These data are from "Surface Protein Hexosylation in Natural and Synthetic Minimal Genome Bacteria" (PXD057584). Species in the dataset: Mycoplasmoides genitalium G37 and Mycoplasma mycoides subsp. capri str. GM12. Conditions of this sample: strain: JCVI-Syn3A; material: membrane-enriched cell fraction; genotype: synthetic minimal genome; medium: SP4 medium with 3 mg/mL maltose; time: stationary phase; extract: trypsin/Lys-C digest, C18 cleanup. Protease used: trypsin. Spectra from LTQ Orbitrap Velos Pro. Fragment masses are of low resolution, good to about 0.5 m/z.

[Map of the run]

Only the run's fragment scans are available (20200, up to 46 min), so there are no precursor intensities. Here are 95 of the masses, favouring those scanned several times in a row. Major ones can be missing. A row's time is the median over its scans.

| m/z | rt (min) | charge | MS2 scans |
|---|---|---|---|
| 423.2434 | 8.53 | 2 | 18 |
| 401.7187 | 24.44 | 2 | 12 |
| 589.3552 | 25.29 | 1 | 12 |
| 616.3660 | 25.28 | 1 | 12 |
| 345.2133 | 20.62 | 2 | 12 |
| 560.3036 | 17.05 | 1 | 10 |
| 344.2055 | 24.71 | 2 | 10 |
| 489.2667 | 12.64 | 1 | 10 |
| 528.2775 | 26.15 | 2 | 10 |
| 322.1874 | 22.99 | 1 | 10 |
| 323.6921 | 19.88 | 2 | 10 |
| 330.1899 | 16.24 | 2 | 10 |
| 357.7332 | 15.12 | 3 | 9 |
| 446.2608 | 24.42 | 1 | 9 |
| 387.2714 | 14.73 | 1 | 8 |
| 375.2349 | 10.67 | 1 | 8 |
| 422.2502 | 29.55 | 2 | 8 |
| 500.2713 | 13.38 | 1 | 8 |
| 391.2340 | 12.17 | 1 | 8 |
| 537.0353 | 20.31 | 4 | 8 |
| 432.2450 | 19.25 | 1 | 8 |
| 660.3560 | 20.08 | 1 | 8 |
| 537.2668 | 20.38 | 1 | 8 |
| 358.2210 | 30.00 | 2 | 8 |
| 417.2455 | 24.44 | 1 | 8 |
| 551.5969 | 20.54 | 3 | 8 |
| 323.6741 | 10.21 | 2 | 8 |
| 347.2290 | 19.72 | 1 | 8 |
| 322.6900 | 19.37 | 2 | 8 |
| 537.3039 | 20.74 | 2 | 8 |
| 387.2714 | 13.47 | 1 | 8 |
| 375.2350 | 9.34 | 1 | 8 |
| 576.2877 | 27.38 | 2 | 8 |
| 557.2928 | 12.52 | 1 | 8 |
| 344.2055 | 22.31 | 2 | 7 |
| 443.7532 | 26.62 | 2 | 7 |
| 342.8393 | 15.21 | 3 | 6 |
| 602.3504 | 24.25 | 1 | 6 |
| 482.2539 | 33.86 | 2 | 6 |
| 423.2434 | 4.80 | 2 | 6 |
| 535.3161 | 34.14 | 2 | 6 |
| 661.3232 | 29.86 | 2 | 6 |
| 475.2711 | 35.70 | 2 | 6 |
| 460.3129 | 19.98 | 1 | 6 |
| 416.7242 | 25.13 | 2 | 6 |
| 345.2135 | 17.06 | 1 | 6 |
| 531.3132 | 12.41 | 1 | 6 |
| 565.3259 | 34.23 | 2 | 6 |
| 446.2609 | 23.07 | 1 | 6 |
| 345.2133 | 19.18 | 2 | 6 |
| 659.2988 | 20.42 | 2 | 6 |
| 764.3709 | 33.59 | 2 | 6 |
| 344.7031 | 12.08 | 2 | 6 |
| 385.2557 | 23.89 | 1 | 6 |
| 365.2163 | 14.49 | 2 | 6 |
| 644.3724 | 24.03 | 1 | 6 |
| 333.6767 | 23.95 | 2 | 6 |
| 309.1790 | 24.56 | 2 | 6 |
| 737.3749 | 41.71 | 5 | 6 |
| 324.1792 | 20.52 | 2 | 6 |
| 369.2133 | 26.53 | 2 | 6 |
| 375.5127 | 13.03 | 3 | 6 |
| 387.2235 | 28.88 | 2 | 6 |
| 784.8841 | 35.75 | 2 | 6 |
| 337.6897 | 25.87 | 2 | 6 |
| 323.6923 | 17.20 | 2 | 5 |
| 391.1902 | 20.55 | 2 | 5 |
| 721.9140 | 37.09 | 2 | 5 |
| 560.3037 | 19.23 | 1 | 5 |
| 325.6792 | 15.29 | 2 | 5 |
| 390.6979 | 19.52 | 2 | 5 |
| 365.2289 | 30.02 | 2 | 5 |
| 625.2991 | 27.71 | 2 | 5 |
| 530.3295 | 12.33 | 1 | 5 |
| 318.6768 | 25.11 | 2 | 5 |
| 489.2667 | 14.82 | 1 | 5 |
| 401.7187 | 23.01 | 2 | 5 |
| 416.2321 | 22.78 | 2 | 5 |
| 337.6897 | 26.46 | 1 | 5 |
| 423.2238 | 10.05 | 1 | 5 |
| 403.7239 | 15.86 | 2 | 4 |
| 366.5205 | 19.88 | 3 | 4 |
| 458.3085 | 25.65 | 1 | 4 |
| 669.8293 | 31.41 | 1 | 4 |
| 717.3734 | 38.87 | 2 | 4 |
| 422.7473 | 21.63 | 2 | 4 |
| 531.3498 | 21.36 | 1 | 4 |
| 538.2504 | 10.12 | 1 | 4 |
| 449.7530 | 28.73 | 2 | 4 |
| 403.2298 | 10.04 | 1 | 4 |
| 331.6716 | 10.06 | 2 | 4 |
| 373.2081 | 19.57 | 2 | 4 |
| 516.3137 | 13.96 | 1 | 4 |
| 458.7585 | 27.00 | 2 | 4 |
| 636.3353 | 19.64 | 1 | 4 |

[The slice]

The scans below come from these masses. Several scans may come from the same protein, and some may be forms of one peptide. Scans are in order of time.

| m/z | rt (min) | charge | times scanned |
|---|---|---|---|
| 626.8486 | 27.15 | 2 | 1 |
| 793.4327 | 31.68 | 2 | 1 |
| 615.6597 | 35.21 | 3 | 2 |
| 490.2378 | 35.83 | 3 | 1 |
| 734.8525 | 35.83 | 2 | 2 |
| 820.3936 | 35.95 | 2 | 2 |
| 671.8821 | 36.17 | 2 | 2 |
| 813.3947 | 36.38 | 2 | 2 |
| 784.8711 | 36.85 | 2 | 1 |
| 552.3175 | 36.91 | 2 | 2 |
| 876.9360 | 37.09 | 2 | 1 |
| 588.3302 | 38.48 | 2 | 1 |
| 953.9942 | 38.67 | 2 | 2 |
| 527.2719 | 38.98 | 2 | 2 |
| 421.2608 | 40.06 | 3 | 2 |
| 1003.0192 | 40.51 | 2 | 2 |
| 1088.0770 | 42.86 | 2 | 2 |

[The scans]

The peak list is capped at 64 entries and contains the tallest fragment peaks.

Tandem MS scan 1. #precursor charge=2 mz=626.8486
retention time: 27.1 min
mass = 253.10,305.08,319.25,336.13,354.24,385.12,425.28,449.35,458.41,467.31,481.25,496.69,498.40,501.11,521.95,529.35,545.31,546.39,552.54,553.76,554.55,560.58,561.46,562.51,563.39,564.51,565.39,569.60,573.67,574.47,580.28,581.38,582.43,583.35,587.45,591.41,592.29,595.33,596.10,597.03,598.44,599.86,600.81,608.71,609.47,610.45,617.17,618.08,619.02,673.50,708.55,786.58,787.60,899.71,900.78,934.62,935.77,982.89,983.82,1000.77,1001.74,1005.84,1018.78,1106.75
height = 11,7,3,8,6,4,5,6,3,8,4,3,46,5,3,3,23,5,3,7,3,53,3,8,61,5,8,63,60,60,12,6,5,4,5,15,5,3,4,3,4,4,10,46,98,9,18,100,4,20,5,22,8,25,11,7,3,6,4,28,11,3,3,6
Matched peaks: 319.25 y3, 545.31 y5, 673.50 y6, 786.58 y7, 899.71 y8, 1000.77 y9, 569.60 y10^2+, 253.10 b2, 354.24 b3, 467.31 b4, 580.28 b5, 708.55 b6, 934.62 b8, 1106.75 b10, 560.58 y10-H2O^2+, 336.13 b3-H2O, 449.35 b4-H2O, 562.51 b5-H2O, 618.08 precursor-H2O^2+, 546.39 y5 M+1, 581.38 b5 M+1, 900.78 y8 M+1, 935.77 b8 M+1, 1001.74 y9 M+1
Putative peptide: DHTLLKPEATK 0.99
From: Deoxyribose-phosphate aldolase (deoC, A0AAE2JT80, Mycoplasma mycoides)

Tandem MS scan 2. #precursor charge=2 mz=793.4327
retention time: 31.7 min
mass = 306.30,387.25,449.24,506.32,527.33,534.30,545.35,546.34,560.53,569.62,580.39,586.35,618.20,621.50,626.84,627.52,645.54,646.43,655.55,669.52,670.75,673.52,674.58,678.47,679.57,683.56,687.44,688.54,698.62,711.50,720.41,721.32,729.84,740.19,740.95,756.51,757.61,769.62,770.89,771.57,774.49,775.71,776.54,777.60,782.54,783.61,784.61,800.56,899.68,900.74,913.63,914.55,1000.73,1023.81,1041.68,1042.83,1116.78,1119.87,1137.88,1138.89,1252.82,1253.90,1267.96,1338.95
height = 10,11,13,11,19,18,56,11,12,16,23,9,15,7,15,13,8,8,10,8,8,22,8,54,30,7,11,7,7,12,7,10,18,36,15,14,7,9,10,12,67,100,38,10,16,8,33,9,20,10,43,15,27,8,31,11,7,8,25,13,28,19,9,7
Against scan 1, the neutral mass is about 333.17 Da heavier. Recurring here: that scan's y5, y6, y8, y9 and y10^2+. Shifted by that mass: that scan's b2 to 586.35 (b4 here), b3 to 687.44 (b5 here), b4 to 800.56 (b6 here), b5 to 913.63 (b7 here), b6 to 1041.68 (b8 here).
Matched peaks: 545.35 y5, 673.52 y6, 899.68 y8, 1000.73 y9, 1137.88 y10, 569.62 y10^2+, 1252.82 y11, 683.56 y12^2+, 449.24 b3, 586.35 b4, 687.44 b5, 800.56 b6, 913.63 b7, 1041.68 b8, 1338.95 b11, 720.41 b12^2+, 669.52 b5-H2O, 782.54 b6-H2O, 306.30 a2, 784.61 precursor-H2O^2+, 546.34 y5 M+1, 674.58 y6 M+1, 783.61 b6-H2O M+1, 900.74 y8 M+1, 914.55 b7 M+1, 1042.83 b8 M+1, 1138.89 y10 M+1, 1253.90 y11 M+1
Putative peptide: (cam)-YIDHTLLKPEATK 0.85; alternatively anything else 0.15
From: Deoxyribose-phosphate aldolase (deoC, A0AAE2JT80, Mycoplasma mycoides)

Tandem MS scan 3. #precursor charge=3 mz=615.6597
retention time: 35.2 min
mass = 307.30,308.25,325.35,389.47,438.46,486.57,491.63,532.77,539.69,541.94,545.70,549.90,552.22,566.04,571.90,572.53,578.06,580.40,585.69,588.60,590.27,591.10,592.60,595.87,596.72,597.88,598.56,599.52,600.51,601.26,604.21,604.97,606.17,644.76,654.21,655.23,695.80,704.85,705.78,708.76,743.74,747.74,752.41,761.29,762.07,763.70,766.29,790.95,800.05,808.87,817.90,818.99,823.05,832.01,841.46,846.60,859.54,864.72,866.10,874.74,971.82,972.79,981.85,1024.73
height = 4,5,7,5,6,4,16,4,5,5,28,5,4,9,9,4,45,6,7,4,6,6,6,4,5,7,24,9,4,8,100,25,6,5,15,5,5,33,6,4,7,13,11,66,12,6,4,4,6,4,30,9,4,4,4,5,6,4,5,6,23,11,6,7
Matched peaks: 491.63 y8^2+, 654.21 y11^2+, 704.85 y12^2+, 761.29 y13^2+, 817.90 y14^2+, 545.70 y14^3+, 866.10 y15^2+, 578.06 y15^3+, 549.90 b10^2+
Putative peptide: NPLLTHSTPHWEIATK 0.99
From: Serine--tRNA ligase (serS, Q6MUG5, Mycoplasma mycoides)

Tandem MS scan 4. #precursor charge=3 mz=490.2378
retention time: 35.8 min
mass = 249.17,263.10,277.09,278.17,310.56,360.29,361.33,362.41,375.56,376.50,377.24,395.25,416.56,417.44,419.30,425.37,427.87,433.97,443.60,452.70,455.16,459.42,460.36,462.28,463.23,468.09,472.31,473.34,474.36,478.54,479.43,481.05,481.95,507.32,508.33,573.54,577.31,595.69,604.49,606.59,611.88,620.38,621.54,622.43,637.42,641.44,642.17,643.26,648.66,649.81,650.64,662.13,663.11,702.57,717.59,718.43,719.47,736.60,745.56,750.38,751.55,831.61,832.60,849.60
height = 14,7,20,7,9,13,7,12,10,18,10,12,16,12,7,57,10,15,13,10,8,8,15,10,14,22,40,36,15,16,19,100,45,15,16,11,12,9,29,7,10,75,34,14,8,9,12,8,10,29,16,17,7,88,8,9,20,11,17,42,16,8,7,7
Matched peaks: 507.32 y4, 620.38 y5, 719.47 y6, 360.29 y6^2+, 637.42 b5, 750.38 b6, 849.60 b7, 425.37 b7^2+, 662.13 b11^2+, 621.54 y5 M+1, 751.55 b6 M+1
Putative peptide: DKDYDLVLNDMK 0.99
From: Deoxyribose-phosphate aldolase (deoC, A0AAE2JT80, Mycoplasma mycoides)

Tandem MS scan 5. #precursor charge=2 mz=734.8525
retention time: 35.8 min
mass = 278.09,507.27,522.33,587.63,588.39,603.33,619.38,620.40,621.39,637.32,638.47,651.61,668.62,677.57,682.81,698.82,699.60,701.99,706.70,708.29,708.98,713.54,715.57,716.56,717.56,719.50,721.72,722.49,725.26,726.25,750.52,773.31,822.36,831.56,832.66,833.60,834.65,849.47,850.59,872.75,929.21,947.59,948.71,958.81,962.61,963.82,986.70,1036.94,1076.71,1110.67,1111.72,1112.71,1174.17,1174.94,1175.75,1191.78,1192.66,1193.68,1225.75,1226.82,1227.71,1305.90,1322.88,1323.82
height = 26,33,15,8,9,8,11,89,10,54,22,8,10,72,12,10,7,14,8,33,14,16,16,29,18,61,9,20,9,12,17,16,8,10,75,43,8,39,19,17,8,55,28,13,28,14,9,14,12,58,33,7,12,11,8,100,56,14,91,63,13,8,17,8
Same neutral mass as scan 4, at another charge and at about the same time. Recurring here: scan 4's b5, b6, b7, y4, y5 and y6.
Matched peaks: 507.27 y4, 620.40 y5, 719.50 y6, 832.66 y7, 947.59 y8, 1110.67 y9, 1225.75 y10, 677.57 y11^2+, 522.33 b4, 637.32 b5, 750.52 b6, 849.47 b7, 962.61 b8, 1076.71 b9, 1191.78 b10, 603.33 y5-NH3, 668.62 y11-H2O^2+, 619.38 b5-H2O, 831.56 b7-H2O, 722.49 a6, 726.25 precursor-H2O^2+, 621.39 y5 M+1, 638.47 b5 M+1, 833.60 y7 M+1, 850.59 b7 M+1, 948.71 y8 M+1, 1111.72 y9 M+1, 1192.66 b10 M+1, 1226.82 y10 M+1
Putative peptide: DKDYDLVLNDMK 0.99
From: Deoxyribose-phosphate aldolase (deoC, A0AAE2JT80, Mycoplasma mycoides)

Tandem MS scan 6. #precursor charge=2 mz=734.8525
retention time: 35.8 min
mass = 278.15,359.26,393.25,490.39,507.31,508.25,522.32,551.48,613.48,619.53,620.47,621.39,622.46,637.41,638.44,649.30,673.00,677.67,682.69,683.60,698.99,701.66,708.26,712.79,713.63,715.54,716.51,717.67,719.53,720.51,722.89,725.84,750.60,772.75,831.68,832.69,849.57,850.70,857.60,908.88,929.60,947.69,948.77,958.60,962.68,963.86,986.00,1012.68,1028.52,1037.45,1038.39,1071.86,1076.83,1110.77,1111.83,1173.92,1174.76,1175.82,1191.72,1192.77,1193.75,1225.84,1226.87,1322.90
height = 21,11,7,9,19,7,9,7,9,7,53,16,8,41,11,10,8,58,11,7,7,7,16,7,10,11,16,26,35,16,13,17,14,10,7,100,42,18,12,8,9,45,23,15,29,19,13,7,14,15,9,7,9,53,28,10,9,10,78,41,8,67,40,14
The same precursor as scan 5 and at about the same time. Recurring here: that scan's y4, y5, y6, y7, y8, y9, y10 and y11^2+.
Matched peaks: 393.25 y3, 507.31 y4, 620.47 y5, 719.53 y6, 832.69 y7, 947.69 y8, 1110.77 y9, 1225.84 y10, 613.48 y10^2+, 677.67 y11^2+, 359.26 b3, 522.32 b4, 637.41 b5, 750.60 b6, 849.57 b7, 962.68 b8, 1191.72 b10, 490.39 y4-NH3, 701.66 y6-H2O, 929.60 y8-H2O, 619.53 b5-H2O, 831.68 b7-H2O, 725.84 precursor-H2O^2+, 508.25 y4 M+1, 621.39 y5 M+1, 638.44 b5 M+1, 720.51 y6 M+1, 850.70 b7 M+1, 948.77 y8 M+1, 963.86 b8 M+1, 1111.83 y9 M+1, 1192.77 b10 M+1, 1226.87 y10 M+1
Putative peptide: DKDYDLVLNDMK 0.99
From: Deoxyribose-phosphate aldolase (deoC, A0AAE2JT80, Mycoplasma mycoides)

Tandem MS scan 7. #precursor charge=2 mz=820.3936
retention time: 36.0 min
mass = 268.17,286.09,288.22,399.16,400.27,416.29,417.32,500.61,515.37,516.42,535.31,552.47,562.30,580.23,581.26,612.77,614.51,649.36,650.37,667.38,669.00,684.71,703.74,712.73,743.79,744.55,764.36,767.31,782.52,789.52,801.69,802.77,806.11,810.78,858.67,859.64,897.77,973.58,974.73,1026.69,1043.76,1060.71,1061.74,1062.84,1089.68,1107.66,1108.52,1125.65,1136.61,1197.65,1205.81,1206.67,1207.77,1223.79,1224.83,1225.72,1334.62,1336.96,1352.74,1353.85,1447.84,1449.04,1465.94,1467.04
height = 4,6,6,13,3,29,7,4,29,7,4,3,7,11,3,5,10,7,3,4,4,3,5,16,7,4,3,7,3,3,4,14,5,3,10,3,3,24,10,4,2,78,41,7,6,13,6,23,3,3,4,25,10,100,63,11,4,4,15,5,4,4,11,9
Matched peaks: 288.22 y2, 416.29 y3, 515.37 y4, 614.51 y5, 743.79 y6, 858.67 y7, 973.58 y8, 1060.71 y9, 1223.79 y10, 1336.96 y11, 669.00 y11^2+, 712.73 y12^2+, 580.23 b5, 667.38 b6, 782.52 b7, 1026.69 b9, 1125.65 b10, 1352.74 b12, 1465.94 b13, 1043.76 y9-NH3, 1205.81 y10-H2O, 399.16 b4-H2O, 562.30 b5-H2O, 649.36 b6-H2O, 764.36 b7-H2O, 1107.66 b10-H2O, 1334.62 b12-H2O, 1447.84 b13-H2O, 552.47 a5, 1206.67 b11-H2O or y10-NH3, 400.27 b4-H2O M+1, 516.42 y4 M+1, 581.26 b5 M+1, 650.37 b6-H2O M+1, 859.64 y7 M+1, 974.73 y8 M+1, 1061.74 y9 M+1, 1108.52 b10-H2O M+1, 1224.83 y10 M+1, 1353.85 b12 M+1, 1467.04 b13 M+1
Putative peptide: DTSIYSDDEVVQLR 0.99
From: DNA-directed RNA polymerase subunit alpha (rpoA, Q6MSP9, Mycoplasma mycoides)

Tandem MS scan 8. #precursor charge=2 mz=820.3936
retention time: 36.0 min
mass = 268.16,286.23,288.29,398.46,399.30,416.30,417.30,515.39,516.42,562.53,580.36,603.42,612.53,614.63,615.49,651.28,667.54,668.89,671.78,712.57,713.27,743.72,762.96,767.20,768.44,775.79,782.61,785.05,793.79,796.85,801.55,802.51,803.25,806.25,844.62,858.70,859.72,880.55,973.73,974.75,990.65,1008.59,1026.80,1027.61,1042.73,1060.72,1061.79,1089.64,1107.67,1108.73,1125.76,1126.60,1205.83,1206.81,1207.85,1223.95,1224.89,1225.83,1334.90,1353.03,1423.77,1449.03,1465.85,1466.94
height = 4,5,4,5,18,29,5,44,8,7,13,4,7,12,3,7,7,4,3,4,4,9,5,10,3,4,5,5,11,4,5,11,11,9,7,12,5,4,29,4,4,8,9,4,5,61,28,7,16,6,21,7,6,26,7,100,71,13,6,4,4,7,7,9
The same precursor as scan 7 and at about the same time. Recurring here: scan 7's y4, y5, y6, y7, y8, y9, y10 and y12^2+.
Matched peaks: 288.29 y2, 416.30 y3, 515.39 y4, 614.63 y5, 743.72 y6, 858.70 y7, 973.73 y8, 1060.72 y9, 1223.95 y10, 612.53 y10^2+, 1423.77 y12, 712.57 y12^2+, 580.36 b5, 667.54 b6, 782.61 b7, 1026.80 b9, 1125.76 b10, 1465.85 b13, 398.46 y3-H2O, 1042.73 y9-H2O, 1205.83 y10-H2O, 286.23 b3-H2O, 399.30 b4-H2O, 562.53 b5-H2O, 1008.59 b9-H2O, 1107.67 b10-H2O, 1334.90 b12-H2O, 1206.81 b11-H2O or y10-NH3, 516.42 y4 M+1, 615.49 y5 M+1, 859.72 y7 M+1, 974.75 y8 M+1, 1027.61 b9 M+1, 1061.79 y9 M+1, 1108.73 b10-H2O M+1, 1126.60 b10 M+1, 1224.89 y10 M+1
Putative peptide: DTSIYSDDEVVQLR 0.99
From: DNA-directed RNA polymerase subunit alpha (rpoA, Q6MSP9, Mycoplasma mycoides)

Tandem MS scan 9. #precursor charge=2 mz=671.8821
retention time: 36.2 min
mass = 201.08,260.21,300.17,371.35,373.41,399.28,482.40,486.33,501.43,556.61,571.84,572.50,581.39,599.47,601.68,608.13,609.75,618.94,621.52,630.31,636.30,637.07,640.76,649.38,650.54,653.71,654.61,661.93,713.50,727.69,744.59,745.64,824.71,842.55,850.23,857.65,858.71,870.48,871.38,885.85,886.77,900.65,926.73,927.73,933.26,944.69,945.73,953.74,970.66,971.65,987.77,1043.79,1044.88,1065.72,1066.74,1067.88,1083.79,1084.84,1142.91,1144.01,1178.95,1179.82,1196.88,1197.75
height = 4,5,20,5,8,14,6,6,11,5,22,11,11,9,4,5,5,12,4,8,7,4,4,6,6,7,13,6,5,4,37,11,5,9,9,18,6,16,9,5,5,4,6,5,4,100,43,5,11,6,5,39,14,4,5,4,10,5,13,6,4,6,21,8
Matched peaks: 260.21 y2, 373.41 y3, 501.43 y4, 744.59 y6, 857.65 y7, 944.69 y8, 1043.79 y9, 1142.91 y10, 571.84 y10^2+, 201.08 b2, 300.17 b3, 399.28 b4, 486.33 b5, 599.47 b6, 713.50 b7, 842.55 b8, 970.66 b9, 1083.79 b10, 1196.88 b11, 926.73 y8-H2O, 581.39 b6-H2O, 953.74 b9-NH3, 1065.72 b10-H2O, 1066.74 b10-NH3, 1179.82 b11-NH3, 371.35 a4, 745.64 y6 M+1, 858.71 y7 M+1, 945.73 y8 M+1, 971.65 b9 M+1, 1044.88 y9 M+1, 1067.88 b10-NH3 M+1, 1084.84 b10 M+1, 1144.01 y10 M+1, 1197.75 b11 M+1
Putative peptide: AEVVSLNEQIIK 0.99
From: Serine--tRNA ligase (serS, Q6MUG5, Mycoplasma mycoides)

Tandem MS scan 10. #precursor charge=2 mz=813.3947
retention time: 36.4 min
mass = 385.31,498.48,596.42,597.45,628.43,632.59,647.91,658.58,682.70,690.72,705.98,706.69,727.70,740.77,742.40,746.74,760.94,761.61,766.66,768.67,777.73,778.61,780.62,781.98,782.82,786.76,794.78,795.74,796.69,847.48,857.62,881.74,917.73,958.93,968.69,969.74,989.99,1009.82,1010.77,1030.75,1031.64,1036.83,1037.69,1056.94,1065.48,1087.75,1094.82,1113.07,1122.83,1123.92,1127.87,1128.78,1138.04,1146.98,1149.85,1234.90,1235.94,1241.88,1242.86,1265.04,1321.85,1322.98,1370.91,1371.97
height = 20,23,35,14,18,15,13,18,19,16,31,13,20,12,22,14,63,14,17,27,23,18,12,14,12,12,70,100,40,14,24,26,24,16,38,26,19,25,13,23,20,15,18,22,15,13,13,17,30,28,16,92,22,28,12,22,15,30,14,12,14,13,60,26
Matched peaks: 596.42 y6, 881.74 y9, 968.69 y10, 1128.78 y11, 1241.88 y12, 1370.91 y13, 498.48 b4, 658.58 b5, 917.73 b8, 1030.75 b9, 1087.75 b10, 1234.90 b11, 1321.85 b12, 597.45 y6 M+1, 969.74 y10 M+1, 1235.94 b11 M+1, 1242.86 y12 M+1, 1322.98 b12 M+1, 1371.97 y13 M+1
Putative peptide: (cam)-VVELC(cam)SGDIGFSSAK 0.70; alternatively anything else 0.30
From: Serine--tRNA ligase (serS, Q6MUG5, Mycoplasma mycoides), if the peptide is right

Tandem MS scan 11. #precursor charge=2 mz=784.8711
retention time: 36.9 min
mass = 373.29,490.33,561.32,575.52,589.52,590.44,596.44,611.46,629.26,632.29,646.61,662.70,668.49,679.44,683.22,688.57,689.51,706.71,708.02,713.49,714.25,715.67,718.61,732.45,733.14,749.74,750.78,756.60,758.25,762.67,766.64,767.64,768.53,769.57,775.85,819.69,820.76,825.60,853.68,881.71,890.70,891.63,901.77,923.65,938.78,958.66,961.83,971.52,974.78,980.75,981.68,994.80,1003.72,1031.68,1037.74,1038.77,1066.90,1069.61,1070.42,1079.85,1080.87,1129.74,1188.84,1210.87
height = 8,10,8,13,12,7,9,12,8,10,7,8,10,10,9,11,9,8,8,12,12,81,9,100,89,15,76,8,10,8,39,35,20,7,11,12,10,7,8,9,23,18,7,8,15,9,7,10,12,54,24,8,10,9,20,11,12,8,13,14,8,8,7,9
Matched peaks: no ion series assigned
Putative peptide: no reliable match

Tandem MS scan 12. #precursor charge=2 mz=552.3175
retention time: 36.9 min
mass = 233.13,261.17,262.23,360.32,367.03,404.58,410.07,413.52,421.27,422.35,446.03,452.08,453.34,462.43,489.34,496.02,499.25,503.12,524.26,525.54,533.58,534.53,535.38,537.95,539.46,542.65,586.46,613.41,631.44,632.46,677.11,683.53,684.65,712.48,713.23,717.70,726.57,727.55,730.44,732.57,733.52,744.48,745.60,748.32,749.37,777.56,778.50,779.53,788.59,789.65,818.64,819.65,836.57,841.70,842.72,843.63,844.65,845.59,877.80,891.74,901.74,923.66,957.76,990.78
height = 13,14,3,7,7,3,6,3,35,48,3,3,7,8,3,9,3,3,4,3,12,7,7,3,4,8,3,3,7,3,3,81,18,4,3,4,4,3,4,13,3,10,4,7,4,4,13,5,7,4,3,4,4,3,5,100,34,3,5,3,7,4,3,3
Matched peaks: 360.32 y3, 586.46 y5, 683.53 y6, 843.63 y7, 422.35 y7^2+, 496.02 y8^2+, 421.27 b3, 631.44 b5, 744.48 b6, 613.41 b5-H2O, 726.57 b6-H2O, 233.13 a2, 261.17 y2 or b2, 632.46 b5 M+1, 684.65 y6 M+1, 745.60 b6 M+1, 844.65 y7 M+1
Putative peptide: IFC(cam)PLIVNK 0.99
From: Serine--tRNA ligase (serS, Q6MUG5, Mycoplasma mycoides)

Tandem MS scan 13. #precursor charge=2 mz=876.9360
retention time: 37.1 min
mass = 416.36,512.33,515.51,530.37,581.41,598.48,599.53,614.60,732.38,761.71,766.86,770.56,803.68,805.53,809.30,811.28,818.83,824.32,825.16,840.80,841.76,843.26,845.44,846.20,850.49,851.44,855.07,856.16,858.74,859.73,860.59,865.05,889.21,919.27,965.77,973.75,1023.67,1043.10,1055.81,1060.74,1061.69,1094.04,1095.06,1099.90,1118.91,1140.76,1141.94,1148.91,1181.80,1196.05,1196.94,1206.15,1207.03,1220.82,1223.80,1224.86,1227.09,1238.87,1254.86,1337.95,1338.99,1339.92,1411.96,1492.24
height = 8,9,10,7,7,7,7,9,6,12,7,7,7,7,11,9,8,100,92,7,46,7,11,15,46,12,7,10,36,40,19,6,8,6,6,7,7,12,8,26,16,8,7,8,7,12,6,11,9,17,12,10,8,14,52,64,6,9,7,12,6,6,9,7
Against scan 7, this peptide measures about 113.08 Da heavier. Recurring here: that scan's y3, y4, y5, y7, y8, y9 and y10. Shifted by that mass: that scan's b10 to 1238.87 (b11 here).
Matched peaks: 416.36 y3, 515.51 y4, 614.60 y5, 858.74 y7, 973.75 y8, 1060.74 y9, 1223.80 y10, 530.37 b5, 1238.87 b11, 512.33 b5-H2O, 1061.69 y9 M+1
Putative peptide: IDTSIYSDDEVVQLR 0.99
From: DNA-directed RNA polymerase subunit alpha (rpoA, Q6MSP9, Mycoplasma mycoides)

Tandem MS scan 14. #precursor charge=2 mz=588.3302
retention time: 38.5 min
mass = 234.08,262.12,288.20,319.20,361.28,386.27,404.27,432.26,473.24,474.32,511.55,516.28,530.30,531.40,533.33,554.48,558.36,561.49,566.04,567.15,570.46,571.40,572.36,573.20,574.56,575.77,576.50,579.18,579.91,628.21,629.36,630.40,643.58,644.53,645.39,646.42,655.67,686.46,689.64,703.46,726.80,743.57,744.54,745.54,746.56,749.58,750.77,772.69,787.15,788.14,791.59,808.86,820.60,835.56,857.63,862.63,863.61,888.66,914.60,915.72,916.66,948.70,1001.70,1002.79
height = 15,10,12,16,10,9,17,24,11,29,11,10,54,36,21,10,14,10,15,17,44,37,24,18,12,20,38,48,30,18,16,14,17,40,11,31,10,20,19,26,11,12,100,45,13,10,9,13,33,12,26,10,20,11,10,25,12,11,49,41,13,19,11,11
Matched peaks: 288.20 y2, 473.24 y4, 530.30 y5, 643.58 y6, 744.54 y7, 857.63 y8, 914.60 y9, 262.12 b2, 319.20 b3, 432.26 b4, 533.33 b5, 646.42 b6, 703.46 b7, 888.66 b9, 1001.70 b10, 234.08 a2, 404.27 a4, 579.18 precursor-H2O^2+, 745.54 y7 M+1
Putative peptide: (cam)-GFGITLGNAIR 0.85; alternatively anything else 0.15
From: DNA-directed RNA polymerase subunit alpha (rpoA, Q6MSP9, Mycoplasma mycoides)

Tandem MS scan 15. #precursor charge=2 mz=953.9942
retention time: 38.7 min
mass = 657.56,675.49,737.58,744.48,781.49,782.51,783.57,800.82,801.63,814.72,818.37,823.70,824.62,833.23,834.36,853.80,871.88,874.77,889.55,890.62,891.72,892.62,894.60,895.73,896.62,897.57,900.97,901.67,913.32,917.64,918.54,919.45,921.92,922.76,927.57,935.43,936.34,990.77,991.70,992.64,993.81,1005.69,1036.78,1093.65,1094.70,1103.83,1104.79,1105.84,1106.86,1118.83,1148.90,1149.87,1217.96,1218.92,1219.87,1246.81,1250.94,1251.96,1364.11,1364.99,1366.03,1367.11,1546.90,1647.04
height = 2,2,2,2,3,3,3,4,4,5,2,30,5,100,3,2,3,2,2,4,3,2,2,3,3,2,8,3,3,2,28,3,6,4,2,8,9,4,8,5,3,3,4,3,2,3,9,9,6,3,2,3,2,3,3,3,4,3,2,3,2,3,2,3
Matched peaks: 1036.78 y9, 1149.87 y10, 1250.94 y11, 833.23 y15^2+, 657.56 b6, 1647.04 y15-H2O, 1251.96 y11 M+1
Putative peptide: IEPGM(ox)ITIDSNYSPIIK 0.90; alternatively IEP(ox)GMITIDSNYSPIIK 0.10
From: DNA-directed RNA polymerase subunit alpha (rpoA, Q6MSP9, Mycoplasma mycoides)

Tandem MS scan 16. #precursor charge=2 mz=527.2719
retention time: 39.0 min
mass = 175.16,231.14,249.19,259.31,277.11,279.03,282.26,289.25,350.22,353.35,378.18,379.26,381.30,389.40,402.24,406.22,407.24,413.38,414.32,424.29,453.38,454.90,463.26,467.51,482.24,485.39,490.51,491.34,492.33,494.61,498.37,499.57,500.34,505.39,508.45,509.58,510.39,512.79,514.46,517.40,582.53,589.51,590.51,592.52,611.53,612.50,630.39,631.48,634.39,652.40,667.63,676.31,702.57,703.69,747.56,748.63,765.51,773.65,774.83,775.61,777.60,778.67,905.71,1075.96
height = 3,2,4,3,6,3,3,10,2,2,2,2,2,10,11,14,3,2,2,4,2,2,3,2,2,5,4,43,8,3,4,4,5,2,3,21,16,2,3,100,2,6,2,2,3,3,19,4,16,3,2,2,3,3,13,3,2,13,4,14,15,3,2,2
Matched peaks: 175.16 y1, 289.25 y2, 402.24 y3, 517.40 y4, 630.39 y5, 777.60 y6, 389.40 y6^2+, 277.11 b2, 424.29 b3, 652.40 b5, 500.34 y4-NH3, 406.22 b3-H2O, 634.39 b5-H2O, 747.56 b6-H2O, 249.19 a2, 631.48 y5 M+1, 748.63 b6-H2O M+1, 778.67 y6 M+1
Putative peptide: EFFIDLNR 0.99
From: DNA-directed RNA polymerase subunit alpha (rpoA, Q6MSP9, Mycoplasma mycoides)

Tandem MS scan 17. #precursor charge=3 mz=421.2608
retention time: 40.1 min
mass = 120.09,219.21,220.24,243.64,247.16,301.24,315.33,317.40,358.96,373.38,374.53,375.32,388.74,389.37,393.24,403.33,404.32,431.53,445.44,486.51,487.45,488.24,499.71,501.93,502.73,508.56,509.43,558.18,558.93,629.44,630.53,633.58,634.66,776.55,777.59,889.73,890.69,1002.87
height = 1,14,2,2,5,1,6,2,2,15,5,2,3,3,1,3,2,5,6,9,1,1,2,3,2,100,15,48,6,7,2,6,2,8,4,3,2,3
Matched peaks: 373.38 y3, 486.51 y4, 633.58 y5, 508.56 y8^2+, 558.18 y9^2+, 247.16 b2, 403.33 b3, 629.44 b5, 315.33 b5^2+, 776.55 b6, 388.74 b6^2+, 889.73 b7, 445.44 b7^2+, 1002.87 b8, 501.93 b8^2+, 219.21 a2, 374.53 y3 M+1, 487.45 y4 M+1, 630.53 b5 M+1, 634.66 y5 M+1, 777.59 b6 M+1, 890.69 b7 M+1
Putative peptide: FVRPEFILLK 0.99
From: DNA-directed RNA polymerase subunit alpha (rpoA, Q6MSP9, Mycoplasma mycoides)

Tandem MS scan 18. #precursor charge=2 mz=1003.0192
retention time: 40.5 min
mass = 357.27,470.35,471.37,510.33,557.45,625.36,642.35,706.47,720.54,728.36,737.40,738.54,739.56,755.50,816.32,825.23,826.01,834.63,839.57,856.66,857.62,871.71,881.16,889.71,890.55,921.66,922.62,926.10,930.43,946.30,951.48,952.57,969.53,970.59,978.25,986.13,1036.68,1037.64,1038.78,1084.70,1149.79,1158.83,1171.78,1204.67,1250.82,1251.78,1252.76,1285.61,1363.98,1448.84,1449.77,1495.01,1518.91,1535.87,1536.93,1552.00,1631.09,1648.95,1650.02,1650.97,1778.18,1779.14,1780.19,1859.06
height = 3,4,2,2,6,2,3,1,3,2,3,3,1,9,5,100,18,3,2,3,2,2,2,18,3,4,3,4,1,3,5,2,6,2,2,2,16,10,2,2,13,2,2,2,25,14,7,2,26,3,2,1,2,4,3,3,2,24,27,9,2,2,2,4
Against scan 15, this peptide measures about 98.05 Da heavier. Recurring here: scan 15's y9, y10 and y11. Moved by the same mass: that scan's b6 to 755.50 (b7 here).
Matched peaks: 470.35 y4, 557.45 y5, 720.54 y6, 834.63 y7, 921.66 y8, 1036.68 y9, 1149.79 y10, 1250.82 y11, 1363.98 y12, 1552.00 y14, 1648.95 y15, 825.23 y15^2+, 889.71 y16^2+, 946.30 y17^2+, 357.27 b3, 642.35 b6, 755.50 b7, 856.66 b8, 969.53 b9, 1084.70 b10, 1171.78 b11, 1448.84 b13, 1535.87 b14, 1859.06 b17, 625.36 b6-NH3, 737.40 b7-H2O, 738.54 b7-NH3, 839.57 b8-NH3, 951.48 b9-H2O, 1518.91 b14-NH3, 471.37 y4 M+1, 739.56 b7-NH3 M+1, 857.62 b8 M+1, 922.62 y8 M+1, 970.59 b9 M+1, 1037.64 y9 M+1, 1251.78 y11 M+1, 1449.77 b13 M+1, 1536.93 b14 M+1, 1650.02 y15 M+1
Putative peptide: NIEPGMITIDSNYSPIIK 0.99
From: DNA-directed RNA polymerase subunit alpha (rpoA, Q6MSP9, Mycoplasma mycoides)

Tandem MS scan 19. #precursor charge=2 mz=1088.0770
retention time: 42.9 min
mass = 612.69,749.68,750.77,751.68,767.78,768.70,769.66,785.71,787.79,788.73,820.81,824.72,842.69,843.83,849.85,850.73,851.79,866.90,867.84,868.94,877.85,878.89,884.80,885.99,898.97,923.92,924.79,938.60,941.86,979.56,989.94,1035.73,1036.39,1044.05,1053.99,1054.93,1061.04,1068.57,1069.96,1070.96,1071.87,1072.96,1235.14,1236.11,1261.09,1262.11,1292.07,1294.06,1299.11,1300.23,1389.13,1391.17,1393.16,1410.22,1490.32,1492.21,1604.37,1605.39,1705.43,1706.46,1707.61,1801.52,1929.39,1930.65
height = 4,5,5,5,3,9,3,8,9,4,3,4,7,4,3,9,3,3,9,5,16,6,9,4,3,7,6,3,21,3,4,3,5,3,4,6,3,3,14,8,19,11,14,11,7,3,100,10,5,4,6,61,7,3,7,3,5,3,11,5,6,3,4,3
Matched peaks: 749.68 y6, 820.81 y7, 877.85 y8, 1235.14 y11, 1292.07 y12, 1391.17 y13, 785.71 b8, 884.80 b9, 941.86 b10, 1299.11 b13, 1069.96 y10-H2O, 767.78 b8-H2O, 768.70 b8-NH3, 866.90 b9-H2O, 867.84 b9-NH3, 923.92 b10-H2O, 1071.87 b11-NH3, 1410.22 b15-NH3, 769.66 b8-NH3 M+1, 868.94 b9-NH3 M+1, 878.89 y8 M+1, 885.99 b9 M+1, 1072.96 b11-NH3 M+1, 1236.11 y11 M+1, 1300.23 b13 M+1
Putative peptide: SNVGITNVVGFPLGAC(cam)LTEVK 0.70; alternatively anything else 0.30
From: Deoxyribose-phosphate aldolase (deoC, A0AAE2JT80, Mycoplasma mycoides), if the peptide is right

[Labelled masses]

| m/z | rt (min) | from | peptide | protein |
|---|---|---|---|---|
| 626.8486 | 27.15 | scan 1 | DHTLLKPEATK | deoC |
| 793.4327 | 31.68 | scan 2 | (cam)-YIDHTLLKPEATK | deoC |
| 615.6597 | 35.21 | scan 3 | NPLLTHSTPHWEIATK | serS |
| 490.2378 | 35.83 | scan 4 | DKDYDLVLNDMK | deoC |
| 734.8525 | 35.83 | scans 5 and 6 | DKDYDLVLNDMK | deoC |
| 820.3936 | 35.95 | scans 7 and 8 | DTSIYSDDEVVQLR | rpoA |
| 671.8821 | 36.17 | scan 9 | AEVVSLNEQIIK | serS |
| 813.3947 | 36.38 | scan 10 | (cam)-VVELC(cam)SGDIGFSSAK (uncertain) | serS, if the peptide is right |
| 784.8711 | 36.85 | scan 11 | unknown | - |
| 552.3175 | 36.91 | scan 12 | IFC(cam)PLIVNK | serS |
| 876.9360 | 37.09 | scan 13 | IDTSIYSDDEVVQLR | rpoA |
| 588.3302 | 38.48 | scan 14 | (cam)-GFGITLGNAIR | rpoA |
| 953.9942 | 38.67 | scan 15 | IEPGM(ox)ITIDSNYSPIIK (site uncertain) | rpoA |
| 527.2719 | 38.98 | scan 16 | EFFIDLNR | rpoA |
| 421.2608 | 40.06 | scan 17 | FVRPEFILLK | rpoA |
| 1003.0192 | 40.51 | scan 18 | NIEPGMITIDSNYSPIIK | rpoA |
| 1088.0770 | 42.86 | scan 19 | SNVGITNVVGFPLGAC(cam)LTEVK (uncertain) | deoC, if the peptide is right |

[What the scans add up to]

- Scans 1, 2, 4, 5 and 6: 3 peptides of Deoxyribose-phosphate aldolase (deoC, A0AAE2JT80, Mycoplasma mycoides). These scans cover residues 8-20 and 101-112 of its 222 residues. Scan 19 may belong here too.
- Scans 3, 9 and 12: 3 peptides of Serine--tRNA ligase (serS, Q6MUG5, Mycoplasma mycoides). These scans cover residues 78-89, 134-149 and 196-204 of its 422 residues. Scan 10 may belong here too.
- Scans 7, 8, 13, 14, 15, 16, 17 and 18: 7 peptides of DNA-directed RNA polymerase subunit alpha (rpoA, Q6MSP9, Mycoplasma mycoides). These scans cover residues 4-13, 31-41, 89-103, 164-181 and 228-235 of its 317 residues.